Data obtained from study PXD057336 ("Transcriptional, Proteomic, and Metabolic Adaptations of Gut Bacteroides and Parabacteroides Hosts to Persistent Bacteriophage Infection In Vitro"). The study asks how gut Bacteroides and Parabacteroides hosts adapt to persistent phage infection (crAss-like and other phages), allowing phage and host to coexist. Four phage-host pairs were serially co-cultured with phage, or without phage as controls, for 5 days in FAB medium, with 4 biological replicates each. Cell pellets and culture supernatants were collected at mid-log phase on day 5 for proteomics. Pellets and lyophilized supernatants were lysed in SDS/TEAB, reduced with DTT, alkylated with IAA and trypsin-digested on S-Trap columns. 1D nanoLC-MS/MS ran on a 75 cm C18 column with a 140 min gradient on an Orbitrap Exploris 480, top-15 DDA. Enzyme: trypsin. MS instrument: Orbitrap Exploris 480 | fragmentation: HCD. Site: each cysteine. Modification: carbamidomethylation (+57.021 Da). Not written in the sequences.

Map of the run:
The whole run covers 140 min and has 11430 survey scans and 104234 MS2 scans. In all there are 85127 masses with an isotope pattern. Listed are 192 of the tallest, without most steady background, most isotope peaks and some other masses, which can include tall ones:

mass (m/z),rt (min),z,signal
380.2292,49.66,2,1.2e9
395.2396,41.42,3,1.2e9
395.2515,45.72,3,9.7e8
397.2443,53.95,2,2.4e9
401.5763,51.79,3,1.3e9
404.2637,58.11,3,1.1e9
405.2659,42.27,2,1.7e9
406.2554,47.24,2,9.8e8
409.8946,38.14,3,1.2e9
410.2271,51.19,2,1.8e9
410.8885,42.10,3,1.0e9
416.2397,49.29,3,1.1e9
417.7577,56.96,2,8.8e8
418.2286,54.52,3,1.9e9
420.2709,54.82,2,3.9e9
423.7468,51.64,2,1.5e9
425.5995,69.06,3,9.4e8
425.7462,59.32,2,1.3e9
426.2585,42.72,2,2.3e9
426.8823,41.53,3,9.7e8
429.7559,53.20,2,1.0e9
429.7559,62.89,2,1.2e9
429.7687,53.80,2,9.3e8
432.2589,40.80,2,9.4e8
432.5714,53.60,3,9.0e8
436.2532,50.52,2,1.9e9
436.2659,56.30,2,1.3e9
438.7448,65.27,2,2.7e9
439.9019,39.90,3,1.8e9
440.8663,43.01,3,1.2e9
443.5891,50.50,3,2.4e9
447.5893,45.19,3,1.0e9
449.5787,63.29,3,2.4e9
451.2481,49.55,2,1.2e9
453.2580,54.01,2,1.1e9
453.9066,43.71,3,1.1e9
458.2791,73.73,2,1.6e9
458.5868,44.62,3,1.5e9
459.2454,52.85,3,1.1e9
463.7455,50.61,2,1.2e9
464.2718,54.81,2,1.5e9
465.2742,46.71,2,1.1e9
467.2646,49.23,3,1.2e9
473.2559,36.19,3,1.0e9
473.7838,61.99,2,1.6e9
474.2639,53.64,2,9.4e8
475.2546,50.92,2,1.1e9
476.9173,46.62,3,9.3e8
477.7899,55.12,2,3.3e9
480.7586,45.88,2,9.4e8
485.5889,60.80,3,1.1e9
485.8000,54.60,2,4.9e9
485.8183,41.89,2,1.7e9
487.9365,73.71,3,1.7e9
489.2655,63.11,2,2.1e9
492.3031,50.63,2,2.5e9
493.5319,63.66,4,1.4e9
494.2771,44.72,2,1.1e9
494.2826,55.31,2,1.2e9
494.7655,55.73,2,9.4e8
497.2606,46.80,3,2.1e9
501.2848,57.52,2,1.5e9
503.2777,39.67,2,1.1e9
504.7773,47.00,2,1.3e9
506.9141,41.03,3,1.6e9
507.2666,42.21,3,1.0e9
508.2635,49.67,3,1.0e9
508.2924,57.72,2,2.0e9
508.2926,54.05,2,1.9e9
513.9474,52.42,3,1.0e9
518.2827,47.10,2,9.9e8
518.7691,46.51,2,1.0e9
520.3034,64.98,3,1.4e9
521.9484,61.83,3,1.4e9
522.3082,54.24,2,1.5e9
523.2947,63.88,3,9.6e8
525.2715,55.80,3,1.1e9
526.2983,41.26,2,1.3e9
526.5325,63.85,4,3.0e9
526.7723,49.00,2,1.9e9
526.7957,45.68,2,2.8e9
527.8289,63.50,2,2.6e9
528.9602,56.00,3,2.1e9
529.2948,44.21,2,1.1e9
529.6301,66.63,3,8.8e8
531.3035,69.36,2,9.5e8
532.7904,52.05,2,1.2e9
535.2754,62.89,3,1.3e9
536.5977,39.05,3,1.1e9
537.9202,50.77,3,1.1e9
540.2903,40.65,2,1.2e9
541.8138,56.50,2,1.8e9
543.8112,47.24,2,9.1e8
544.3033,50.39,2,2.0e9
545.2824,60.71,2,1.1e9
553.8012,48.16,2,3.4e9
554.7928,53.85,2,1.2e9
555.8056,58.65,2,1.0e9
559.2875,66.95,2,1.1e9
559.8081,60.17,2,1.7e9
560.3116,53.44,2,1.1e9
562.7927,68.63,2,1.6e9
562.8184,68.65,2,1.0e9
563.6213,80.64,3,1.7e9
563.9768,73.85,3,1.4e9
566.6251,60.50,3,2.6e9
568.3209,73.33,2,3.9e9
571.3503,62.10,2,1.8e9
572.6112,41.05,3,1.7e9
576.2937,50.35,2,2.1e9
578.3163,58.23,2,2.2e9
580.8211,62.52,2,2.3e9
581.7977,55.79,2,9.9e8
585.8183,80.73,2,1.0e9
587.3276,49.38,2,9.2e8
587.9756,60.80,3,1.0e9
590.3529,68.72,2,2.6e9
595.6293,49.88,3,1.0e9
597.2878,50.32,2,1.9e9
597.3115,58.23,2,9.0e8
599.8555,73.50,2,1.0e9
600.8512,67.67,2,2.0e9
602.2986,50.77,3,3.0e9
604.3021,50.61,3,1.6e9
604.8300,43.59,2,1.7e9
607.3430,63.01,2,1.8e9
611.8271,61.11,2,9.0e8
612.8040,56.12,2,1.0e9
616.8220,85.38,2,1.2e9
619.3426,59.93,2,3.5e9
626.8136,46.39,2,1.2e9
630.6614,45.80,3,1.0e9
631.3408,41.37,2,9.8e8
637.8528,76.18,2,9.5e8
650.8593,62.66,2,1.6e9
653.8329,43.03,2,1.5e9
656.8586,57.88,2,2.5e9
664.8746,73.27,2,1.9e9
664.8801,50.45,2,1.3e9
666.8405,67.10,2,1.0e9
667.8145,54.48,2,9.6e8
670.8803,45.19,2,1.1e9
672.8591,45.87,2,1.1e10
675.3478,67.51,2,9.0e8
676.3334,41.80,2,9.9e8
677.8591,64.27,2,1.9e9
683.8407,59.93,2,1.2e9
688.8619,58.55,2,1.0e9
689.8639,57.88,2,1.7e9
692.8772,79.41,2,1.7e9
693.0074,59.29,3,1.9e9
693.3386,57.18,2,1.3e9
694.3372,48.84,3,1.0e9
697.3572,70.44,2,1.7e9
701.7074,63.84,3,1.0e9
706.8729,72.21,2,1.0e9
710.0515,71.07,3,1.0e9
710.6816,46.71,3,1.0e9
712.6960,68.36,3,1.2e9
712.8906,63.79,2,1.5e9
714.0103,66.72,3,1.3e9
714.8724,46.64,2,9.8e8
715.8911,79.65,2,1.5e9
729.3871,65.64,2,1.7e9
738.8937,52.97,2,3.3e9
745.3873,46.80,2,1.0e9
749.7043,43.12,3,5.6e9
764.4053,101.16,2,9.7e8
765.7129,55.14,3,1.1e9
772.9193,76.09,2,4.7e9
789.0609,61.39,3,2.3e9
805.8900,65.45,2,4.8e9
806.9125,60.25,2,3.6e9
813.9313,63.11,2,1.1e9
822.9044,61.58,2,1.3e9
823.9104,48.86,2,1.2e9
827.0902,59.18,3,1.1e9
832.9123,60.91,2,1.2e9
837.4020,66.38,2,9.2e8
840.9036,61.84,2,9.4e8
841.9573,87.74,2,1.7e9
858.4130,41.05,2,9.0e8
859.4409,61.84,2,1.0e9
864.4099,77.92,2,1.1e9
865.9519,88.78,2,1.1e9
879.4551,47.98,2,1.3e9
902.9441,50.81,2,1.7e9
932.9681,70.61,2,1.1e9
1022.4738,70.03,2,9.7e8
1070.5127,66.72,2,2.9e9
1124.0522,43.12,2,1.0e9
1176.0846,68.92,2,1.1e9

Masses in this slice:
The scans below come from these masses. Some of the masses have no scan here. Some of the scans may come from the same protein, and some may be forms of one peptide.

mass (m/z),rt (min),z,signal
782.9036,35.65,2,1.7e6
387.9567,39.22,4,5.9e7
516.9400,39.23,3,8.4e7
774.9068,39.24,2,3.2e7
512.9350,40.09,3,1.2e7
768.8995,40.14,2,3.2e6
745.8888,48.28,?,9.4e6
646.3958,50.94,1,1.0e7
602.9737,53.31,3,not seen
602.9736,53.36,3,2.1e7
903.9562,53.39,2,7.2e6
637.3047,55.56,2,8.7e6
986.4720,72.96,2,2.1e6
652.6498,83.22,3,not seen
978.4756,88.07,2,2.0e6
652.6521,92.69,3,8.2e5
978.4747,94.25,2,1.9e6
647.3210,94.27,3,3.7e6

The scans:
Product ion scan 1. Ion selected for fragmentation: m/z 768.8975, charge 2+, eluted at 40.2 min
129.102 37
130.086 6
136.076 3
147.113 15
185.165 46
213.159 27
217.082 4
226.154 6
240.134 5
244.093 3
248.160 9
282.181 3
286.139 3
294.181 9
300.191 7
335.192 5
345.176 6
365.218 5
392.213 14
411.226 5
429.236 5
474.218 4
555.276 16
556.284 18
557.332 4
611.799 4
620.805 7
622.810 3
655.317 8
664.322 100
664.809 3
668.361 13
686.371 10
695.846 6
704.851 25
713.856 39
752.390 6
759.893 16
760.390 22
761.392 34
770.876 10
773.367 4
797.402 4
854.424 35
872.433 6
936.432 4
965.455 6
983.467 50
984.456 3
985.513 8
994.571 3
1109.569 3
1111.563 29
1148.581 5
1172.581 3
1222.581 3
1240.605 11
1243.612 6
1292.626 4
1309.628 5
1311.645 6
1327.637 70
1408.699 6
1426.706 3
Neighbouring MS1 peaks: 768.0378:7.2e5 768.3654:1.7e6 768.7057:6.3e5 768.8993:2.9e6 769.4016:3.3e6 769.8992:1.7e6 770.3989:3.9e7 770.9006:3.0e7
Leading candidate: KPSDDEKTSALAFK, probability 99%
Peak identities:
129.102 37 y1-H2O
130.086 6 y1-NH3
136.076 3 unassigned
147.113 15 y1
185.165 46 unassigned
213.159 27 unassigned
217.082 4 unassigned
226.154 6 b2
240.134 5 unassigned
244.093 3 unassigned
248.160 9 unassigned
282.181 3 unassigned
286.139 3 unassigned
294.181 9 y2
300.191 7 unassigned
335.192 5 unassigned
345.176 6 unassigned
365.218 5 y3
392.213 14 unassigned
411.226 5 unassigned
429.236 5 unassigned
474.218 4 unassigned
555.276 16 unassigned
556.284 18 unassigned
557.332 4 unassigned
611.799 4 unassigned
620.805 7 unassigned
622.810 3 unassigned
655.317 8 unassigned
664.322 100 unassigned
664.809 3 unassigned
668.361 13 unassigned
686.371 10 unassigned
695.846 6 b13²⁺
704.851 25 y13²⁺
713.856 39 unassigned
752.390 6 unassigned
759.893 16 prec-H2O²⁺
760.390 22 prec-NH3²⁺
761.392 34 unassigned
770.876 10 unassigned
773.367 4 unassigned
797.402 4 unassigned
854.424 35 unassigned
872.433 6 unassigned
936.432 4 unassigned
965.455 6 unassigned
983.467 50 unassigned
984.456 3 unassigned
985.513 8 unassigned
994.571 3 unassigned
1109.569 3 y10
1111.563 29 unassigned
1148.581 5 unassigned
1172.581 3 b11
1222.581 3 unassigned
1240.605 11 unassigned
1243.612 6 b12
1292.626 4 unassigned
1309.628 5 unassigned
1311.645 6 y12
1327.637 70 unassigned
1408.699 6 y13
1426.706 3 unassigned

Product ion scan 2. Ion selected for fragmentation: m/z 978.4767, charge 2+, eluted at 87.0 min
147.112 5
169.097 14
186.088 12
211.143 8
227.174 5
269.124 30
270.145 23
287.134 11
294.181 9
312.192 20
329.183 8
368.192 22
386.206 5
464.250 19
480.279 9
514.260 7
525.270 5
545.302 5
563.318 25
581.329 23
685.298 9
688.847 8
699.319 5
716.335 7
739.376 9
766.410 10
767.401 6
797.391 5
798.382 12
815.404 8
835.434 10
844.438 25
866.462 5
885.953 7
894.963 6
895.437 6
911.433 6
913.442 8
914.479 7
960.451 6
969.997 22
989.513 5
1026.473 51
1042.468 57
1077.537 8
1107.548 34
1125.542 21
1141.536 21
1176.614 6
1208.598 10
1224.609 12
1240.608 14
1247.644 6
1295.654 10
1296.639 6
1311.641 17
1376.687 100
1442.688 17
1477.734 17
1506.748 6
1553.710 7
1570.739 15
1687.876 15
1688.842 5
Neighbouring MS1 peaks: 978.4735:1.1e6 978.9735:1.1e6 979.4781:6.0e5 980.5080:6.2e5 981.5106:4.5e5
Leading candidate: NATVQMAVVPM(ox)LCGSSFK, probability 99%
Peak identities:
147.112 5 y1
169.097 14 unassigned
186.088 12 b2
211.143 8 unassigned
227.174 5 unassigned
269.124 30 b3-H2O
270.145 23 unassigned
287.134 11 b3
294.181 9 y2
312.192 20 unassigned
329.183 8 int TVQ
368.192 22 b4-H2O
386.206 5 b4
464.250 19 unassigned
480.279 9 unassigned
514.260 7 b5
525.270 5 y5
545.302 5 unassigned
563.318 25 unassigned
581.329 23 unassigned
685.298 9 y6
688.847 8 unassigned
699.319 5 b7-NH3
716.335 7 b7
739.376 9 unassigned
766.410 10 unassigned
767.401 6 unassigned
797.391 5 b8-H2O
798.382 12 y7
815.404 8 b8
835.434 10 unassigned
844.438 25 unassigned
866.462 5 unassigned
885.953 7 unassigned
894.963 6 unassigned
895.437 6 unassigned
911.433 6 unassigned
913.442 8 unassigned
914.479 7 b9
960.451 6 unassigned
969.997 22 unassigned
989.513 5 unassigned
1026.473 51 unassigned
1042.468 57 y9
1077.537 8 y10-CH4SO
1107.548 34 unassigned
1125.542 21 unassigned
1141.536 21 y10
1176.614 6 y11-CH4SO
1208.598 10 unassigned
1224.609 12 unassigned
1240.608 14 y11
1247.644 6 y12-CH4SO
1295.654 10 unassigned
1296.639 6 unassigned
1311.641 17 y12
1376.687 100 unassigned
1442.688 17 y13
1477.734 17 unassigned
1506.748 6 y14-CH4SO
1553.710 7 y14-NH3
1570.739 15 y14
1687.876 15 unassigned
1688.842 5 unassigned

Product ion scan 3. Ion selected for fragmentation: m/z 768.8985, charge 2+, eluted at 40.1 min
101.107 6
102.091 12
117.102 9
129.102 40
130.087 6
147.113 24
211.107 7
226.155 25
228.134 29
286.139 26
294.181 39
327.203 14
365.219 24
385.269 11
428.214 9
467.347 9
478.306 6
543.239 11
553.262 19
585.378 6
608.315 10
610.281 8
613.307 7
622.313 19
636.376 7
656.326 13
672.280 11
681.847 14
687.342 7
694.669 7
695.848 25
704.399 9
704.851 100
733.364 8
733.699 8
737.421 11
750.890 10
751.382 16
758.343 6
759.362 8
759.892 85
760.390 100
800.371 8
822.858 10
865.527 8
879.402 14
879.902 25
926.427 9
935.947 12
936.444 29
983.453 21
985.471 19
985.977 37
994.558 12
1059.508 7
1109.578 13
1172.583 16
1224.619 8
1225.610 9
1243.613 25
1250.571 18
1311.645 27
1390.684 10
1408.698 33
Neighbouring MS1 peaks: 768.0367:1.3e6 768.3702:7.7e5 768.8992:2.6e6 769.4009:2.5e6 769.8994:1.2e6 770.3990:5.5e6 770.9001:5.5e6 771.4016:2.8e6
The same precursor as scan 1 and at about the same time. Recurring here: that scan's b13²⁺, y1, y2, y3, y10, y12, y13 and y13²⁺.
Leading candidate: KPSDDEKTSALAFK, probability 99%
Peak identities:
101.107 6 a1
102.091 12 unassigned
117.102 9 unassigned
129.102 40 y1-H2O
130.087 6 y1-NH3
147.113 24 y1
211.107 7 unassigned
226.155 25 b2
228.134 29 unassigned
286.139 26 unassigned
294.181 39 y2
327.203 14 unassigned
365.219 24 y3
385.269 11 unassigned
428.214 9 b4
467.347 9 unassigned
478.306 6 y4
543.239 11 b5
553.262 19 unassigned
585.378 6 unassigned
608.315 10 unassigned
610.281 8 unassigned
613.307 7 b12-H2O²⁺
622.313 19 b12²⁺
636.376 7 y6
656.326 13 y12²⁺
672.280 11 b6
681.847 14 unassigned
687.342 7 b13-NH3²⁺
694.669 7 unassigned
695.848 25 b13²⁺
704.399 9 unassigned
704.851 100 y13²⁺
733.364 8 unassigned
733.699 8 unassigned
737.421 11 y7
750.890 10 unassigned
751.382 16 unassigned
758.343 6 unassigned
759.362 8 unassigned
759.892 85 prec-H2O²⁺
760.390 100 prec-NH3²⁺
800.371 8 b7
822.858 10 unassigned
865.527 8 y8
879.402 14 unassigned
879.902 25 unassigned
926.427 9 unassigned
935.947 12 unassigned
936.444 29 unassigned
983.453 21 unassigned
985.471 19 unassigned
985.977 37 unassigned
994.558 12 y9
1059.508 7 b10
1109.578 13 y10
1172.583 16 b11
1224.619 8 y11
1225.610 9 b12-H2O
1243.613 25 b12
1250.571 18 unassigned
1311.645 27 y12
1390.684 10 b13
1408.698 33 y13

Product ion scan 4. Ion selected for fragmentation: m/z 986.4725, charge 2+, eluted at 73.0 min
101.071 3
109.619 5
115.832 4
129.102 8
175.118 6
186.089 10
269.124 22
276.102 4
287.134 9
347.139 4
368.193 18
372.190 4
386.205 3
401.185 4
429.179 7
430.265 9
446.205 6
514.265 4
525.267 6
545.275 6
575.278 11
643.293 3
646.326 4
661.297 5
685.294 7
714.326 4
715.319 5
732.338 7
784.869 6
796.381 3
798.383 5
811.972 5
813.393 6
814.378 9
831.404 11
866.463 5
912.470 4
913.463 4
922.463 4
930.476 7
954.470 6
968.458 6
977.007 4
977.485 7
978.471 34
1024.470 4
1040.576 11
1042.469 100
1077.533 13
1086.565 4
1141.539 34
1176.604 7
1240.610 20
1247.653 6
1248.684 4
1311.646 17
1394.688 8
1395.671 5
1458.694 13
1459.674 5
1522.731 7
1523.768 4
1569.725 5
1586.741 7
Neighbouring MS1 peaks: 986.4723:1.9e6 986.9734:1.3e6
Relative to scan 2, this peptide measures about 15.99 Da heavier. Shared peaks include that scan's b5, y5, y6, y7, y9, y10, y11 and y12. Shifted by that mass: that scan's b7 to 732.338, b8 to 831.404, b9 to 930.476, y13 to 1458.694, y14 to 1586.741.
Leading candidate: NATVQM(ox)AVVPM(ox)LCGSSFK, probability 99%
Peak identities:
101.071 3 Q immonium
109.619 5 unassigned
115.832 4 unassigned
129.102 8 y1-H2O
175.118 6 unassigned
186.089 10 b2
269.124 22 b3-H2O
276.102 4 int QM(ox)
287.134 9 b3
347.139 4 int QM(ox)A
368.193 18 b4-H2O
372.190 4 unassigned
386.205 3 b4
401.185 4 unassigned
429.179 7 unassigned
430.265 9 unassigned
446.205 6 int VQM(ox)A
514.265 4 b5
525.267 6 y5
545.275 6 unassigned
575.278 11 unassigned
643.293 3 b6-H2O
646.326 4 unassigned
661.297 5 b6
685.294 7 y6
714.326 4 b7-H2O
715.319 5 b7-NH3
732.338 7 b7
784.869 6 y14-H2O²⁺
796.381 3 unassigned
798.383 5 y7
811.972 5 unassigned
813.393 6 b8-H2O
814.378 9 b8-NH3
831.404 11 b8
866.463 5 unassigned
912.470 4 b9-H2O
913.463 4 unassigned
922.463 4 unassigned
930.476 7 b9
954.470 6 prec-CH4SO²⁺
968.458 6 unassigned
977.007 4 unassigned
977.485 7 unassigned
978.471 34 y9-CH4SO
1024.470 4 y9-H2O
1040.576 11 unassigned
1042.469 100 y9
1077.533 13 unassigned
1086.565 4 unassigned
1141.539 34 y10
1176.604 7 y11-CH4SO
1240.610 20 y11
1247.653 6 y12-CH4SO
1248.684 4 unassigned
1311.646 17 y12
1394.688 8 y13-CH4SO
1395.671 5 unassigned
1458.694 13 y13
1459.674 5 unassigned
1522.731 7 unassigned
1523.768 4 unassigned
1569.725 5 y14-NH3
1586.741 7 y14

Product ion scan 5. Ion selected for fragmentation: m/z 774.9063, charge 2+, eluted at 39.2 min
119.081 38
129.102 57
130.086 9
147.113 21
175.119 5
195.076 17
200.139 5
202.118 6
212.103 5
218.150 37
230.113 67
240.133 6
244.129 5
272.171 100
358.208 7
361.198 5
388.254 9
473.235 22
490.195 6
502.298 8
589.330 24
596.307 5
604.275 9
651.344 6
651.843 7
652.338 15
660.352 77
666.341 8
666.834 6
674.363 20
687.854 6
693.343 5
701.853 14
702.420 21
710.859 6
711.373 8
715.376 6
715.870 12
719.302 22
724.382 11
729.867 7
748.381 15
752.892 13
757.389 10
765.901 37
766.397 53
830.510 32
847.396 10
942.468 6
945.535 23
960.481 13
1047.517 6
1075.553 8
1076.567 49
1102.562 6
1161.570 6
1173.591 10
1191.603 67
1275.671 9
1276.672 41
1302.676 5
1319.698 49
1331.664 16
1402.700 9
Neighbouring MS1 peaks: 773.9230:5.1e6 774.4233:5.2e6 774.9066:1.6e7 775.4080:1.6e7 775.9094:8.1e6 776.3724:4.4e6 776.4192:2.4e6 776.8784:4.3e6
Leading candidate: TQKDMDKLSNGLAK, probability 99%
Peak identities:
119.081 38 unassigned
129.102 57 y1-H2O
130.086 9 y1-NH3
147.113 21 y1
175.119 5 unassigned
195.076 17 unassigned
200.139 5 y2-H2O
202.118 6 a2
212.103 5 b2-H2O
218.150 37 y2
230.113 67 b2
240.133 6 unassigned
244.129 5 int KD
272.171 100 unassigned
358.208 7 b3
361.198 5 unassigned
388.254 9 y4
473.235 22 b4
490.195 6 int KDMD
502.298 8 y5
589.330 24 y6
596.307 5 y11²⁺
604.275 9 b5
651.344 6 y12-H2O²⁺
651.843 7 y12-NH3²⁺
652.338 15 unassigned
660.352 77 y12²⁺
666.341 8 b12²⁺
666.834 6 unassigned
674.363 20 unassigned
687.854 6 unassigned
693.343 5 b13-NH3²⁺
701.853 14 b13²⁺
702.420 21 y7
710.859 6 unassigned
711.373 8 unassigned
715.376 6 y13-H2O²⁺
715.870 12 y13-NH3²⁺
719.302 22 b6
724.382 11 y13²⁺
729.867 7 unassigned
748.381 15 unassigned
752.892 13 unassigned
757.389 10 unassigned
765.901 37 prec-H2O²⁺
766.397 53 prec-NH3²⁺
830.510 32 y8
847.396 10 b7
942.468 6 b8-H2O
945.535 23 y9
960.481 13 b8
1047.517 6 b9
1075.553 8 unassigned
1076.567 49 y10
1102.562 6 unassigned
1161.570 6 unassigned
1173.591 10 y11-H2O
1191.603 67 y11
1275.671 9 unassigned
1276.672 41 unassigned
1302.676 5 y12-NH3
1319.698 49 y12
1331.664 16 b12
1402.700 9 b13

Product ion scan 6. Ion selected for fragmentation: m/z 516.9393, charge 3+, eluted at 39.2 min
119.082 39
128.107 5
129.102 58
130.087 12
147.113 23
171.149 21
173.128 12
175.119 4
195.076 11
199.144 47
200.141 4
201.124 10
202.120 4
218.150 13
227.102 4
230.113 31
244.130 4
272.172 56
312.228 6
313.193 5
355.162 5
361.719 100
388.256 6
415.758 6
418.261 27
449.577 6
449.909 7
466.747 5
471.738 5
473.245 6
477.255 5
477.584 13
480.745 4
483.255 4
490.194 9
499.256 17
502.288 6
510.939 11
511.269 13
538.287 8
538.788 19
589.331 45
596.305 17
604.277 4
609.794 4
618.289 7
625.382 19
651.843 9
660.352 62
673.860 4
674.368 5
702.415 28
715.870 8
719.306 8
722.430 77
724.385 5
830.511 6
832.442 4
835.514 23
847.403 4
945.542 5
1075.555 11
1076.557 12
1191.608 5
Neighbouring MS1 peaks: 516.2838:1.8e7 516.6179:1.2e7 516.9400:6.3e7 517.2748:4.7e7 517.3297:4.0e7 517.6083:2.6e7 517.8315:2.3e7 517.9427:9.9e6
The same neutral mass as scan 5, at another charge and at about the same time. Recurring here: scan 5's y6, y7, y8, y9, y11, y11²⁺, y12²⁺ and y13²⁺.
Leading candidate: TQKDMDKLSNGLAK, probability 99%
Peak identities:
119.082 39 unassigned
128.107 5 unassigned
129.102 58 y1-H2O
130.087 12 y1-NH3
147.113 23 y1
171.149 21 unassigned
173.128 12 unassigned
175.119 4 unassigned
195.076 11 unassigned
199.144 47 unassigned
200.141 4 y2-H2O
201.124 10 y2-NH3
202.120 4 a2
218.150 13 y2
227.102 4 unassigned
230.113 31 b2
244.130 4 unassigned
272.172 56 unassigned
312.228 6 unassigned
313.193 5 unassigned
355.162 5 unassigned
361.719 100 unassigned
388.256 6 y4
415.758 6 y8²⁺
418.261 27 unassigned
449.577 6 unassigned
449.909 7 unassigned
466.747 5 unassigned
471.738 5 b8-H2O²⁺
473.245 6 unassigned
477.255 5 unassigned
477.584 13 unassigned
480.745 4 b8²⁺
483.255 4 y13³⁺
490.194 9 int KDMD
499.256 17 unassigned
502.288 6 unassigned
510.939 11 prec-H2O³⁺
511.269 13 prec-NH3³⁺
538.287 8 unassigned
538.788 19 y10²⁺
589.331 45 y6
596.305 17 y11²⁺
604.277 4 b5
609.794 4 b11²⁺
618.289 7 unassigned
625.382 19 unassigned
651.843 9 y12-NH3²⁺
660.352 62 y12²⁺
673.860 4 unassigned
674.368 5 unassigned
702.415 28 y7
715.870 8 y13-NH3²⁺
719.306 8 b6
722.430 77 unassigned
724.385 5 y13²⁺
830.511 6 y8
832.442 4 unassigned
835.514 23 unassigned
847.403 4 b7
945.542 5 y9
1075.555 11 unassigned
1076.557 12 unassigned
1191.608 5 y11
Probably co-isolated: VVLPPQKPR [z=2] - 175.119 = y1 | 199.144 = b2 | 272.172 = y2 | 312.228 = b3 | 625.382 = y5 | 722.430 = y6 | 835.514 = y7

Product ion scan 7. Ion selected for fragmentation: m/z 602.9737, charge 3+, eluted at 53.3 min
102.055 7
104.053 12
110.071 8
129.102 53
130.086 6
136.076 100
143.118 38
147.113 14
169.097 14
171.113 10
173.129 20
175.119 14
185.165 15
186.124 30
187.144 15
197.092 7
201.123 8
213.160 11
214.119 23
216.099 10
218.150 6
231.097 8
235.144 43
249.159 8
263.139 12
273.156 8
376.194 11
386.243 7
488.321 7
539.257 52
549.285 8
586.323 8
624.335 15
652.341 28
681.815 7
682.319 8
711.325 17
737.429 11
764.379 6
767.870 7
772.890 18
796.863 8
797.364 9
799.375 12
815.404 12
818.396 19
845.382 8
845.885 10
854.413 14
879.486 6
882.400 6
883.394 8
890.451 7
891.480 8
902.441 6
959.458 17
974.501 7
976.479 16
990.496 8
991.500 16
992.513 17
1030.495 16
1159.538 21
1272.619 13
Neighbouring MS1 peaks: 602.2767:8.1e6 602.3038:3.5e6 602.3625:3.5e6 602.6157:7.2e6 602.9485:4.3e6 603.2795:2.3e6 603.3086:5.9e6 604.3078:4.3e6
Leading candidate: VYSGKIEAGSYIYNSR, probability 99%
Peak identities:
102.055 7 E immonium
104.053 12 unassigned
110.071 8 unassigned
129.102 53 unassigned
130.086 6 unassigned
136.076 100 Y immonium
143.118 38 unassigned
147.113 14 unassigned
169.097 14 unassigned
171.113 10 unassigned
173.129 20 unassigned
175.119 14 y1
185.165 15 unassigned
186.124 30 int GK
187.144 15 unassigned
197.092 7 unassigned
201.123 8 unassigned
213.160 11 unassigned
214.119 23 unassigned
216.099 10 int AGS
218.150 6 unassigned
231.097 8 unassigned
235.144 43 a2
249.159 8 unassigned
263.139 12 b2
273.156 8 int SGK
376.194 11 y3
386.243 7 unassigned
488.321 7 unassigned
539.257 52 y4
549.285 8 unassigned
586.323 8 unassigned
624.335 15 unassigned
652.341 28 y5
681.815 7 unassigned
682.319 8 unassigned
711.325 17 unassigned
737.429 11 unassigned
764.379 6 b14-H2O²⁺
767.870 7 unassigned
772.890 18 y14²⁺
796.863 8 unassigned
797.364 9 unassigned
799.375 12 unassigned
815.404 12 y6
818.396 19 unassigned
845.382 8 unassigned
845.885 10 unassigned
854.413 14 y15²⁺
879.486 6 unassigned
882.400 6 unassigned
883.394 8 unassigned
890.451 7 unassigned
891.480 8 unassigned
902.441 6 y7
959.458 17 y8
974.501 7 b10-H2O
976.479 16 unassigned
990.496 8 unassigned
991.500 16 unassigned
992.513 17 b10
1030.495 16 y9
1159.538 21 y10
1272.619 13 y11

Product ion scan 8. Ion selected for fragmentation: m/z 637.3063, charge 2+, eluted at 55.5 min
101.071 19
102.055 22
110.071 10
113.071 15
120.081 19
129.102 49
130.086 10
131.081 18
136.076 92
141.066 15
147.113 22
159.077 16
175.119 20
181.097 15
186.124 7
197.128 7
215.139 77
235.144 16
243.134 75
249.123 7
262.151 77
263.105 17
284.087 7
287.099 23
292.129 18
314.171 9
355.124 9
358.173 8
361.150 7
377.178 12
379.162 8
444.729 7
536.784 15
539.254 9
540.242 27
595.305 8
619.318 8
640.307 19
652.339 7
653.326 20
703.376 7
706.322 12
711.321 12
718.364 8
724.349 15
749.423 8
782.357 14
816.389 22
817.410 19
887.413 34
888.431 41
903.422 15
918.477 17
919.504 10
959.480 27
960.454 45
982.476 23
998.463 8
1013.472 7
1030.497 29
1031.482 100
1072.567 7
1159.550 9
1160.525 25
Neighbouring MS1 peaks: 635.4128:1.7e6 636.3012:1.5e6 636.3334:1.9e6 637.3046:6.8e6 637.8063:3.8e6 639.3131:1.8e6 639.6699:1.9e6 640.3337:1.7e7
Leading candidate: IEAGSYIYN(deam)SR, probability 99%
Peak identities:
101.071 19 unassigned
102.055 22 E immonium
110.071 10 unassigned
113.071 15 unassigned
120.081 19 unassigned
129.102 49 unassigned
130.086 10 unassigned
131.081 18 unassigned
136.076 92 Y immonium
141.066 15 unassigned
147.113 22 unassigned
159.077 16 unassigned
175.119 20 y1
181.097 15 unassigned
186.124 7 unassigned
197.128 7 unassigned
215.139 77 a2
235.144 16 unassigned
243.134 75 b2
249.123 7 unassigned
262.151 77 y2
263.105 17 unassigned
284.087 7 unassigned
287.099 23 unassigned
292.129 18 unassigned
314.171 9 b3
355.124 9 unassigned
358.173 8 unassigned
361.150 7 unassigned
377.178 12 y3
379.162 8 int AGSY
444.729 7 unassigned
536.784 15 unassigned
539.254 9 unassigned
540.242 27 y4
595.305 8 unassigned
619.318 8 unassigned
640.307 19 unassigned
652.339 7 unassigned
653.326 20 y5
703.376 7 unassigned
706.322 12 unassigned
711.321 12 unassigned
718.364 8 unassigned
724.349 15 unassigned
749.423 8 unassigned
782.357 14 unassigned
816.389 22 y6
817.410 19 unassigned
887.413 34 unassigned
888.431 41 unassigned
903.422 15 y7
918.477 17 unassigned
919.504 10 unassigned
959.480 27 unassigned
960.454 45 unassigned
982.476 23 unassigned
998.463 8 unassigned
1013.472 7 y9-H2O
1030.497 29 unassigned
1031.482 100 y9
1072.567 7 unassigned
1159.550 9 unassigned
1160.525 25 y10

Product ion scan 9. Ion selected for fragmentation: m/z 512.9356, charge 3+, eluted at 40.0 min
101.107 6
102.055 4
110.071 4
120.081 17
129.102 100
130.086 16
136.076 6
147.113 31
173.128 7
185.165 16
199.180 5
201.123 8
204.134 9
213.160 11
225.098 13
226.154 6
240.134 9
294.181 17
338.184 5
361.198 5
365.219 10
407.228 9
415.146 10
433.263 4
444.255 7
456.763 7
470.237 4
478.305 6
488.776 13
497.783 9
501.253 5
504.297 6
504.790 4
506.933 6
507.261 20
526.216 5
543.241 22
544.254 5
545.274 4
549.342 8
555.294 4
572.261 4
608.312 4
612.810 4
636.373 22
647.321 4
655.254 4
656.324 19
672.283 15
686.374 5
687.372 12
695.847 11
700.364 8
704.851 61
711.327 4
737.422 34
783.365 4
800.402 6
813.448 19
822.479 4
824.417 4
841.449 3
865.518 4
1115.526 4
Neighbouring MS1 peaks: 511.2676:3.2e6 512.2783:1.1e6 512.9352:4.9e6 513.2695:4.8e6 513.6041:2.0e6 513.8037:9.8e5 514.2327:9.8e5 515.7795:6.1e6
The same neutral mass as scan 3, in a different charge state and at about the same time. Recurring here: scan 3's y2, y3, y4, y6, y7, y8, y12²⁺ and y13²⁺.
Leading candidate: KPSDDEKTSALAFK, probability 99%
Peak identities:
101.107 6 a1
102.055 4 E immonium
110.071 4 unassigned
120.081 17 F immonium
129.102 100 y1-H2O
130.086 16 y1-NH3
136.076 6 unassigned
147.113 31 y1
173.128 7 unassigned
185.165 16 unassigned
199.180 5 unassigned
201.123 8 unassigned
204.134 9 unassigned
213.160 11 unassigned
225.098 13 unassigned
226.154 6 b2
240.134 9 unassigned
294.181 17 y2
338.184 5 unassigned
361.198 5 unassigned
365.219 10 y3
407.228 9 unassigned
415.146 10 int PSDD
433.263 4 y8²⁺
444.255 7 unassigned
456.763 7 unassigned
470.237 4 y13³⁺
478.305 6 y4
488.776 13 y9-H2O²⁺
497.783 9 y9²⁺
501.253 5 unassigned
504.297 6 unassigned
504.790 4 unassigned
506.933 6 prec-H2O³⁺
507.261 20 prec-NH3³⁺
526.216 5 b5-NH3
543.241 22 b5
544.254 5 unassigned
545.274 4 unassigned
549.342 8 y5
555.294 4 y10²⁺
572.261 4 unassigned
608.312 4 unassigned
612.810 4 y11²⁺
636.373 22 y6
647.321 4 y12-H2O²⁺
655.254 4 b6-NH3
656.324 19 y12²⁺
672.283 15 b6
686.374 5 unassigned
687.372 12 unassigned
695.847 11 b13²⁺
700.364 8 unassigned
704.851 61 y13²⁺
711.327 4 unassigned
737.422 34 y7
783.365 4 unassigned
800.402 6 unassigned
813.448 19 unassigned
822.479 4 unassigned
824.417 4 unassigned
841.449 3 unassigned
865.518 4 y8
1115.526 4 unassigned

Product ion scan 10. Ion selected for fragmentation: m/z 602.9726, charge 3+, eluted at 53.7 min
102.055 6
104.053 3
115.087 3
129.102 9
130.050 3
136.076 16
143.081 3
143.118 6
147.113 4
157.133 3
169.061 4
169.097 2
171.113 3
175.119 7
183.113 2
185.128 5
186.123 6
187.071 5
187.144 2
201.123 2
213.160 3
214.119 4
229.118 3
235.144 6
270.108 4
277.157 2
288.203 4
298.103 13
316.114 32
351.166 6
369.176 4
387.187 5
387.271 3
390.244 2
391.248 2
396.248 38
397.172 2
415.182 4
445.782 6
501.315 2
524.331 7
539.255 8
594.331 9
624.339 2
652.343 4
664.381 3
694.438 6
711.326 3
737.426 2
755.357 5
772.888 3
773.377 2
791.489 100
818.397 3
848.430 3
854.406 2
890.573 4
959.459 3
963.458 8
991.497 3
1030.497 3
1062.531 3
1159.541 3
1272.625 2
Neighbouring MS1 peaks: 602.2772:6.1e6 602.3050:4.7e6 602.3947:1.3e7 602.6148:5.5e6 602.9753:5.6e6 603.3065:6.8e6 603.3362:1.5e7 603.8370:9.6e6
Same precursor as scan 7 and at about the same time. Recurring here: scan 7's y1, y4, y5, y8, y9, y10, y11 and y14²⁺.
Leading candidate: VYSGKIEAGSYIYNSR, probability 90%
Peak identities:
102.055 6 E immonium
104.053 3 unassigned
115.087 3 unassigned
129.102 9 unassigned
130.050 3 unassigned
136.076 16 Y immonium
143.081 3 unassigned
143.118 6 unassigned
147.113 4 unassigned
157.133 3 unassigned
169.061 4 unassigned
169.097 2 unassigned
171.113 3 unassigned
175.119 7 y1
183.113 2 unassigned
185.128 5 unassigned
186.123 6 unassigned
187.071 5 unassigned
187.144 2 unassigned
201.123 2 unassigned
213.160 3 unassigned
214.119 4 unassigned
229.118 3 unassigned
235.144 6 a2
270.108 4 unassigned
277.157 2 unassigned
288.203 4 unassigned
298.103 13 unassigned
316.114 32 unassigned
351.166 6 unassigned
369.176 4 unassigned
387.187 5 unassigned
387.271 3 unassigned
390.244 2 unassigned
391.248 2 unassigned
396.248 38 unassigned
397.172 2 unassigned
415.182 4 unassigned
445.782 6 unassigned
501.315 2 unassigned
524.331 7 unassigned
539.255 8 y4
594.331 9 unassigned
624.339 2 unassigned
652.343 4 y5
664.381 3 unassigned
694.438 6 unassigned
711.326 3 unassigned
737.426 2 unassigned
755.357 5 unassigned
772.888 3 y14²⁺
773.377 2 b14²⁺
791.489 100 unassigned
818.397 3 unassigned
848.430 3 unassigned
854.406 2 unassigned
890.573 4 unassigned
959.459 3 y8
963.458 8 unassigned
991.497 3 unassigned
1030.497 3 y9
1062.531 3 unassigned
1159.541 3 y10
1272.625 2 y11
Probably co-isolated: EGEVPGIHVIR [z=2] - 187.071 = b2 | 288.203 = y2 | 316.114 = b3 | 387.271 = y3 | 415.182 = b4 | 524.331 = y4 | 694.438 = y6 | 791.489 = y7

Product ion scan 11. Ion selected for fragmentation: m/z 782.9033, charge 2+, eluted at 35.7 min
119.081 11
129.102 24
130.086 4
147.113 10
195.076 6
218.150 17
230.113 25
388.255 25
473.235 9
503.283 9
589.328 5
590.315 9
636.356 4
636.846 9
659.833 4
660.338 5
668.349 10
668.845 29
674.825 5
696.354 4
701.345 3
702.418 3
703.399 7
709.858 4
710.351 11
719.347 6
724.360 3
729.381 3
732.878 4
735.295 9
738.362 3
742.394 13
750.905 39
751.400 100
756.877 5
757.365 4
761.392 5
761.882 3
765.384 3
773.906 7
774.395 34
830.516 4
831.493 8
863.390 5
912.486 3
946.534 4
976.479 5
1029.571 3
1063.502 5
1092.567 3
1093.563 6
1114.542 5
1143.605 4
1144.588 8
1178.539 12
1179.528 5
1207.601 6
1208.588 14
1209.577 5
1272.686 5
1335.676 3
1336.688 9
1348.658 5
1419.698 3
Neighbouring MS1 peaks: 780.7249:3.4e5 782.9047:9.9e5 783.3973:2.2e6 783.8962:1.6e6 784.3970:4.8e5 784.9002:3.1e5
Relative to scan 5, the neutral mass is about 15.99 Da heavier. Shared peaks include scan 5's b2, b4, y1, y2, y4, y6, y7 and y8. Shifted by that mass, divided by the ion's charge: that scan's b6 to 735.295, b7 to 863.390, b8 to 976.479, b9 to 1063.502, b13²⁺ to 709.858.
Leading candidate: TQKDM(ox)DKLSNGLAK, probability 99%
Peak identities:
119.081 11 unassigned
129.102 24 y1-H2O
130.086 4 y1-NH3
147.113 10 y1
195.076 6 unassigned
218.150 17 y2
230.113 25 b2
388.255 25 y4
473.235 9 b4
503.283 9 unassigned
589.328 5 y6
590.315 9 unassigned
636.356 4 unassigned
636.846 9 unassigned
659.833 4 y12-NH3²⁺
660.338 5 y12-NH3²⁺+i
668.349 10 y12²⁺
668.845 29 unassigned
674.825 5 unassigned
696.354 4 unassigned
701.345 3 b13-NH3²⁺
702.418 3 y7
703.399 7 unassigned
709.858 4 b13²⁺
710.351 11 unassigned
719.347 6 unassigned
724.360 3 unassigned
729.381 3 unassigned
732.878 4 unassigned
735.295 9 b6
738.362 3 unassigned
742.394 13 unassigned
750.905 39 prec-CH4SO²⁺
751.400 100 unassigned
756.877 5 unassigned
757.365 4 unassigned
761.392 5 unassigned
761.882 3 unassigned
765.384 3 unassigned
773.906 7 prec-H2O²⁺
774.395 34 prec-NH3²⁺
830.516 4 y8
831.493 8 unassigned
863.390 5 b7
912.486 3 unassigned
946.534 4 unassigned
976.479 5 b8
1029.571 3 unassigned
1063.502 5 b9
1092.567 3 y10
1093.563 6 unassigned
1114.542 5 unassigned
1143.605 4 y11-CH4SO
1144.588 8 unassigned
1178.539 12 unassigned
1179.528 5 unassigned
1207.601 6 y11
1208.588 14 unassigned
1209.577 5 unassigned
1272.686 5 unassigned
1335.676 3 y12
1336.688 9 unassigned
1348.658 5 unassigned
1419.698 3 unassigned

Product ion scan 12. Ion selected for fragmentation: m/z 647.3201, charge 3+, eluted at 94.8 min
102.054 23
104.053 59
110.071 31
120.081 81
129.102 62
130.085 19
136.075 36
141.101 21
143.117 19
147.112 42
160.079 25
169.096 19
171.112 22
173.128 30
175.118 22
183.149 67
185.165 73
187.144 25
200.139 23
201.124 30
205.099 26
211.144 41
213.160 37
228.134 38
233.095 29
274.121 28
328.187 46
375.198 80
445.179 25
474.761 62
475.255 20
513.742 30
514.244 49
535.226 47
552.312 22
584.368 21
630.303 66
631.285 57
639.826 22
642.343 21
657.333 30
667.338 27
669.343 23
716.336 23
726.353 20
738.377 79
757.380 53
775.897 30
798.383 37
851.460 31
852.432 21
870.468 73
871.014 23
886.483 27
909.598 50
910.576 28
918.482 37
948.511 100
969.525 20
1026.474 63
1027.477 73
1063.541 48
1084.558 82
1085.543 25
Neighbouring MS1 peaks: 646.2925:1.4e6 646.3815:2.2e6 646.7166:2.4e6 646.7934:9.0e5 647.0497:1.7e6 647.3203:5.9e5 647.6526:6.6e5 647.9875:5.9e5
Compared with scan 2, the neutral mass is about 16.00 Da lighter. The peaks in common include that scan's b7, y1 and y7. Shifted by that mass: scan 2's y9 to 1026.474.
Leading candidate: NATVQMAVVPMLCGSSFK, probability 60%
Peak identities:
102.054 23 unassigned
104.053 59 M immonium
110.071 31 unassigned
120.081 81 F immonium
129.102 62 y1-H2O
130.085 19 y1-NH3
136.075 36 unassigned
141.101 21 unassigned
143.117 19 unassigned
147.112 42 y1
160.079 25 unassigned
169.096 19 unassigned
171.112 22 unassigned
173.128 30 unassigned
175.118 22 unassigned
183.149 67 unassigned
185.165 73 unassigned
187.144 25 unassigned
200.139 23 unassigned
201.124 30 unassigned
205.099 26 unassigned
211.144 41 unassigned
213.160 37 unassigned
228.134 38 unassigned
233.095 29 unassigned
274.121 28 unassigned
328.187 46 unassigned
375.198 80 unassigned
445.179 25 unassigned
474.761 62 unassigned
475.255 20 unassigned
513.742 30 y9²⁺
514.244 49 unassigned
535.226 47 unassigned
552.312 22 unassigned
584.368 21 unassigned
630.303 66 unassigned
631.285 57 unassigned
639.826 22 y12-NH3²⁺
642.343 21 unassigned
657.333 30 unassigned
667.338 27 unassigned
669.343 23 unassigned
716.336 23 b7
726.353 20 unassigned
738.377 79 unassigned
757.380 53 unassigned
775.897 30 unassigned
798.383 37 y7
851.460 31 unassigned
852.432 21 unassigned
870.468 73 unassigned
871.014 23 unassigned
886.483 27 unassigned
909.598 50 unassigned
910.576 28 unassigned
918.482 37 unassigned
948.511 100 unassigned
969.525 20 unassigned
1026.474 63 y9
1027.477 73 y9+i
1063.541 48 unassigned
1084.558 82 unassigned
1085.543 25 unassigned

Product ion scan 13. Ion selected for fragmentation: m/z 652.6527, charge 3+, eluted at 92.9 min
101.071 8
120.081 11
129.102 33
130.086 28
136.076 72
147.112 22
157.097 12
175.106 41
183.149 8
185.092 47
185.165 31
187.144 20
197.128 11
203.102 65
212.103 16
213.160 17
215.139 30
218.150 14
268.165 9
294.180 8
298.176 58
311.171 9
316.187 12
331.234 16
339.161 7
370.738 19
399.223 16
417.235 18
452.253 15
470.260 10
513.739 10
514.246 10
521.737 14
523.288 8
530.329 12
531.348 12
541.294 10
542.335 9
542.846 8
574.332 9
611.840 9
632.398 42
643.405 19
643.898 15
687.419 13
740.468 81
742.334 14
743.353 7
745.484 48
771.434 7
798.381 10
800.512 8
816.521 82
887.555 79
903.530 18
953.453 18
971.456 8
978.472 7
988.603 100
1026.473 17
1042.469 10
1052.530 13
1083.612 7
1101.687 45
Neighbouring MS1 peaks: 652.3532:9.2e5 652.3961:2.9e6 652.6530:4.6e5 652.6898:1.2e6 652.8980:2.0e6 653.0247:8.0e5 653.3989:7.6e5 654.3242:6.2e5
Leading candidate: NATVQM(ox)AVVPMLCGSSFK, probability 35%; NATVQMAVVPM(ox)LCGSSFK, probability 20%
Same sequence; the site is what is uncertain.
Peak identities for the first candidate:
101.071 8 Q immonium
120.081 11 F immonium
129.102 33 y1-H2O
130.086 28 y1-NH3
136.076 72 unassigned
147.112 22 y1
157.097 12 unassigned
175.106 41 unassigned
183.149 8 unassigned
185.092 47 unassigned
185.165 31 unassigned
187.144 20 unassigned
197.128 11 unassigned
203.102 65 unassigned
212.103 16 unassigned
213.160 17 unassigned
215.139 30 unassigned
218.150 14 unassigned
268.165 9 unassigned
294.180 8 y2
298.176 58 unassigned
311.171 9 unassigned
316.187 12 unassigned
331.234 16 unassigned
339.161 7 unassigned
370.738 19 unassigned
399.223 16 unassigned
417.235 18 unassigned
452.253 15 unassigned
470.260 10 unassigned
513.739 10 y9²⁺
514.246 10 y9²⁺+i
521.737 14 unassigned
523.288 8 unassigned
530.329 12 unassigned
531.348 12 unassigned
541.294 10 unassigned
542.335 9 unassigned
542.846 8 unassigned
574.332 9 unassigned
611.840 9 unassigned
632.398 42 unassigned
643.405 19 unassigned
643.898 15 unassigned
687.419 13 unassigned
740.468 81 unassigned
742.334 14 unassigned
743.353 7 unassigned
745.484 48 unassigned
771.434 7 unassigned
798.381 10 y7
800.512 8 unassigned
816.521 82 unassigned
887.555 79 unassigned
903.530 18 unassigned
953.453 18 unassigned
971.456 8 unassigned
978.472 7 prec²⁺
988.603 100 unassigned
1026.473 17 y9
1042.469 10 unassigned
1052.530 13 unassigned
1083.612 7 unassigned
1101.687 45 unassigned
Probably co-isolated: TTLTAAITTVLAK [z=2] - 203.102 = b2 | 218.150 = y2 | 316.187 = b3 | 331.234 = y3 | 417.235 = b4 | 531.348 = y5 | 632.398 = y6 | 745.484 = y7 | 816.521 = y8 | 887.555 = y9 | 988.603 = y10 | 1101.687 = y11

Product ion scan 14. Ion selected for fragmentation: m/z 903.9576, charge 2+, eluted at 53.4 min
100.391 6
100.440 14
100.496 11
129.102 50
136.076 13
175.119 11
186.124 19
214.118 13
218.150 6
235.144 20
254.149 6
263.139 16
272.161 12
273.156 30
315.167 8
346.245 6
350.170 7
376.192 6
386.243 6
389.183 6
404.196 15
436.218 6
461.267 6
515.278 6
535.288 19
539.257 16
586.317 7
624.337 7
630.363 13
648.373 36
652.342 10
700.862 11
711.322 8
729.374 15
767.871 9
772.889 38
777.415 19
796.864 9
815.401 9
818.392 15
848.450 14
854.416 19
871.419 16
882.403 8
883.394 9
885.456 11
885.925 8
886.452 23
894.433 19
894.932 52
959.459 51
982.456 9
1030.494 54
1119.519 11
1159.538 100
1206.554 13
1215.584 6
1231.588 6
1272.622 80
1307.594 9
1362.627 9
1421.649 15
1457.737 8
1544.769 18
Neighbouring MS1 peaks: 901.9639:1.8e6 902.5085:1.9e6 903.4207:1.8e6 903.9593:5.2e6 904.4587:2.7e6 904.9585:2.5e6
The same neutral mass as scan 7, at another charge and at about the same time. The peaks in common include that scan's y5, y6, y8, y9, y10, y11, y14²⁺ and y15²⁺.
Leading candidate: VYSGKIEAGSYIYNSR, probability 99%
Peak identities:
100.391 6 unassigned
100.440 14 unassigned
100.496 11 unassigned
129.102 50 unassigned
136.076 13 Y immonium
175.119 11 y1
186.124 19 int GK
214.118 13 unassigned
218.150 6 unassigned
235.144 20 a2
254.149 6 unassigned
263.139 16 b2
272.161 12 unassigned
273.156 30 int SGK
315.167 8 unassigned
346.245 6 unassigned
350.170 7 b3
376.192 6 y3
386.243 6 unassigned
389.183 6 b4-H2O
404.196 15 unassigned
436.218 6 int YSGK
461.267 6 unassigned
515.278 6 unassigned
535.288 19 b5
539.257 16 y4
586.317 7 unassigned
624.337 7 unassigned
630.363 13 b6-H2O
648.373 36 b6
652.342 10 y5
700.862 11 y12²⁺
711.322 8 unassigned
729.374 15 y13²⁺
767.871 9 unassigned
772.889 38 y14²⁺
777.415 19 b7
796.864 9 unassigned
815.401 9 y6
818.392 15 unassigned
848.450 14 b8
854.416 19 y15²⁺
871.419 16 unassigned
882.403 8 unassigned
883.394 9 unassigned
885.456 11 unassigned
885.925 8 unassigned
886.452 23 unassigned
894.433 19 unassigned
894.932 52 unassigned
959.459 51 y8
982.456 9 unassigned
1030.494 54 y9
1119.519 11 unassigned
1159.538 100 y10
1206.554 13 unassigned
1215.584 6 unassigned
1231.588 6 unassigned
1272.622 80 y11
1307.594 9 unassigned
1362.627 9 unassigned
1421.649 15 unassigned
1457.737 8 y13
1544.769 18 y14

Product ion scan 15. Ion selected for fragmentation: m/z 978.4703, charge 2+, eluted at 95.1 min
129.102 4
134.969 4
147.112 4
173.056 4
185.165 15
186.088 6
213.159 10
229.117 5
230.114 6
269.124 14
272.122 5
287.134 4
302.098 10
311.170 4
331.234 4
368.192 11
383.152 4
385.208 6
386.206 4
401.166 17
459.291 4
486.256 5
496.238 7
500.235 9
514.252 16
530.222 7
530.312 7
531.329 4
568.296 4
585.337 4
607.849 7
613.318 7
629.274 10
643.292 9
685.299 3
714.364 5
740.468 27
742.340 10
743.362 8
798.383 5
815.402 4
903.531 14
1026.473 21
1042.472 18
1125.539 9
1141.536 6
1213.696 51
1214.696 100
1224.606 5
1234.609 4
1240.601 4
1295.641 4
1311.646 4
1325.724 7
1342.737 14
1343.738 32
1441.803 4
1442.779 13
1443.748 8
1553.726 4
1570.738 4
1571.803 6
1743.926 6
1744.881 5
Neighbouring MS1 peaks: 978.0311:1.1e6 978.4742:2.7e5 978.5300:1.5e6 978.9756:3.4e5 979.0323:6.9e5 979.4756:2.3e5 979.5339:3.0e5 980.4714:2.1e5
Same precursor as scan 2, but 8 min later. A modification may sit on another residue here, which would move the fragments between the two sites. Shared peaks include scan 2's b2, b3, b4, b5, y1, y6, y7 and y14.
Leading candidate: NATVQM(ox)AVVPMLCGSSFK, probability 70%; NATVQMAVVPM(ox)LCGSSFK, probability 30%
Same sequence; the site is what is uncertain.
Peak identities for the first candidate:
129.102 4 y1-H2O
134.969 4 unassigned
147.112 4 y1
173.056 4 unassigned
185.165 15 unassigned
186.088 6 b2
213.159 10 unassigned
229.117 5 unassigned
230.114 6 unassigned
269.124 14 b3-H2O
272.122 5 unassigned
287.134 4 b3
302.098 10 unassigned
311.170 4 unassigned
331.234 4 unassigned
368.192 11 b4-H2O
383.152 4 unassigned
385.208 6 unassigned
386.206 4 b4
401.166 17 unassigned
459.291 4 unassigned
486.256 5 unassigned
496.238 7 unassigned
500.235 9 unassigned
514.252 16 b5
530.222 7 unassigned
530.312 7 unassigned
531.329 4 unassigned
568.296 4 unassigned
585.337 4 unassigned
607.849 7 unassigned
613.318 7 unassigned
629.274 10 unassigned
643.292 9 b6-H2O
685.299 3 y6
714.364 5 unassigned
740.468 27 unassigned
742.340 10 unassigned
743.362 8 unassigned
798.383 5 y7
815.402 4 unassigned
903.531 14 unassigned
1026.473 21 y9
1042.472 18 unassigned
1125.539 9 y10
1141.536 6 b11-NH3
1213.696 51 unassigned
1214.696 100 unassigned
1224.606 5 y11
1234.609 4 unassigned
1240.601 4 unassigned
1295.641 4 y12
1311.646 4 unassigned
1325.724 7 unassigned
1342.737 14 unassigned
1343.738 32 unassigned
1441.803 4 unassigned
1442.779 13 unassigned
1443.748 8 unassigned
1553.726 4 y14-NH3
1570.738 4 y14
1571.803 6 unassigned
1743.926 6 unassigned
1744.881 5 unassigned
Probably co-isolated: IVGDEVEPNVYPIAQALK [z=2] - 213.159 = b2 | 331.234 = y3 | 385.208 = b4 | 459.291 = y4 | 613.318 = b6 | 740.468 = y7 | 903.531 = y8 | 1213.696 = y11 | 1342.737 = y12 | 1441.803 = y13

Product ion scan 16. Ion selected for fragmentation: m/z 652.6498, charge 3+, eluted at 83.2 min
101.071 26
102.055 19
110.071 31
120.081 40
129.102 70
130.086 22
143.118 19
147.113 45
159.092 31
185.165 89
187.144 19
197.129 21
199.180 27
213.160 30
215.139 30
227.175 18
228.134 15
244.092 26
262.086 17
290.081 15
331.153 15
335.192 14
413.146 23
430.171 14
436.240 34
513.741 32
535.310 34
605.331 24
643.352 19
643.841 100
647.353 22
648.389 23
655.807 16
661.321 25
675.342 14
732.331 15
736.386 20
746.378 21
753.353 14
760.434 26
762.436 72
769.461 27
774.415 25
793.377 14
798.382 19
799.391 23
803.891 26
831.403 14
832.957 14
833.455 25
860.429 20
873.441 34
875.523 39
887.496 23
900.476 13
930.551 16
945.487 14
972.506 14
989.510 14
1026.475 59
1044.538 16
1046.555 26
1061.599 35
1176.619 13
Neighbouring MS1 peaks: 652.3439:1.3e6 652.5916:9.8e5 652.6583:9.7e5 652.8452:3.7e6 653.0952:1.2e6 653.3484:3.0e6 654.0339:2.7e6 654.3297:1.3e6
Against scan 4, this peptide measures about 16.00 Da lighter. Recurring here: scan 4's b7, b8 and y7. Shifted by that mass: scan 4's y9 to 1026.475.
Leading candidate: NATVQM(ox)AVVPMLCGSSFK, probability 90%
Peak identities:
101.071 26 Q immonium
102.055 19 unassigned
110.071 31 unassigned
120.081 40 F immonium
129.102 70 y1-H2O
130.086 22 y1-NH3
143.118 19 unassigned
147.113 45 y1
159.092 31 unassigned
185.165 89 unassigned
187.144 19 unassigned
197.129 21 unassigned
199.180 27 unassigned
213.160 30 unassigned
215.139 30 unassigned
227.175 18 unassigned
228.134 15 unassigned
244.092 26 unassigned
262.086 17 unassigned
290.081 15 unassigned
331.153 15 unassigned
335.192 14 unassigned
413.146 23 unassigned
430.171 14 unassigned
436.240 34 unassigned
513.741 32 y9²⁺
535.310 34 unassigned
605.331 24 unassigned
643.352 19 unassigned
643.841 100 unassigned
647.353 22 unassigned
648.389 23 unassigned
655.807 16 unassigned
661.321 25 unassigned
675.342 14 unassigned
732.331 15 b7
736.386 20 unassigned
746.378 21 unassigned
753.353 14 unassigned
760.434 26 unassigned
762.436 72 unassigned
769.461 27 unassigned
774.415 25 unassigned
793.377 14 unassigned
798.382 19 y7
799.391 23 unassigned
803.891 26 unassigned
831.403 14 b8
832.957 14 unassigned
833.455 25 unassigned
860.429 20 unassigned
873.441 34 unassigned
875.523 39 unassigned
887.496 23 unassigned
900.476 13 unassigned
930.551 16 unassigned
945.487 14 unassigned
972.506 14 unassigned
989.510 14 unassigned
1026.475 59 y9
1044.538 16 unassigned
1046.555 26 unassigned
1061.599 35 unassigned
1176.619 13 unassigned
Probably co-isolated: VLNDKFGILDGLM(ox)TTVHSTTATQK [z=4] - 213.160 = b2 | 736.386 = y7 | 774.415 = b7 | 873.441 = y8 | 887.496 = b8 | 972.506 = y9

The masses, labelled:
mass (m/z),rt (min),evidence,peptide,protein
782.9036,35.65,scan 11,TQKDM(ox)DKLSNGLAK,fusA
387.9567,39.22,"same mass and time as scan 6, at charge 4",TQKDMDKLSNGLAK,fusA
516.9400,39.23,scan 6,TQKDMDKLSNGLAK,fusA
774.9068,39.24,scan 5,TQKDMDKLSNGLAK,fusA
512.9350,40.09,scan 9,KPSDDEKTSALAFK,fusA
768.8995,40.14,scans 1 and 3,KPSDDEKTSALAFK,fusA
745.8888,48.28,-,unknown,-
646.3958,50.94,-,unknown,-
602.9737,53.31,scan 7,VYSGKIEAGSYIYNSR,fusA
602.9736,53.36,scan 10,VYSGKIEAGSYIYNSR,fusA
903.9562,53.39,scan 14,VYSGKIEAGSYIYNSR,fusA
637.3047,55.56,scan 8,IEAGSYIYN(deam)SR,fusA
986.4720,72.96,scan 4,NATVQM(ox)AVVPM(ox)LCGSSFK,fusA
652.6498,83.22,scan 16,NATVQM(ox)AVVPMLCGSSFK,fusA
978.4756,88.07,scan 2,NATVQMAVVPM(ox)LCGSSFK,fusA
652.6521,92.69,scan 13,NATVQM(ox)AVVPMLCGSSFK (only a guess),"fusA, if the peptide is right"
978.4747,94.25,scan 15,NATVQM(ox)AVVPMLCGSSFK (site uncertain),fusA
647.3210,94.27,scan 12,NATVQMAVVPMLCGSSFK (uncertain),"fusA, if the peptide is right"

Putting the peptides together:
- Scans 1, 2, 3, 4, 5, 6, 7, 8, 9, 10, 11, 14, 15 and 16: 5 peptides of Elongation factor G (fusA, Q8A474, Bacteroides thetaiotaomicron). These scans cover residues 251-268, 306-319, 334-349 and 420-433 of its 705 residues. Scans 12 and 13 may belong here too.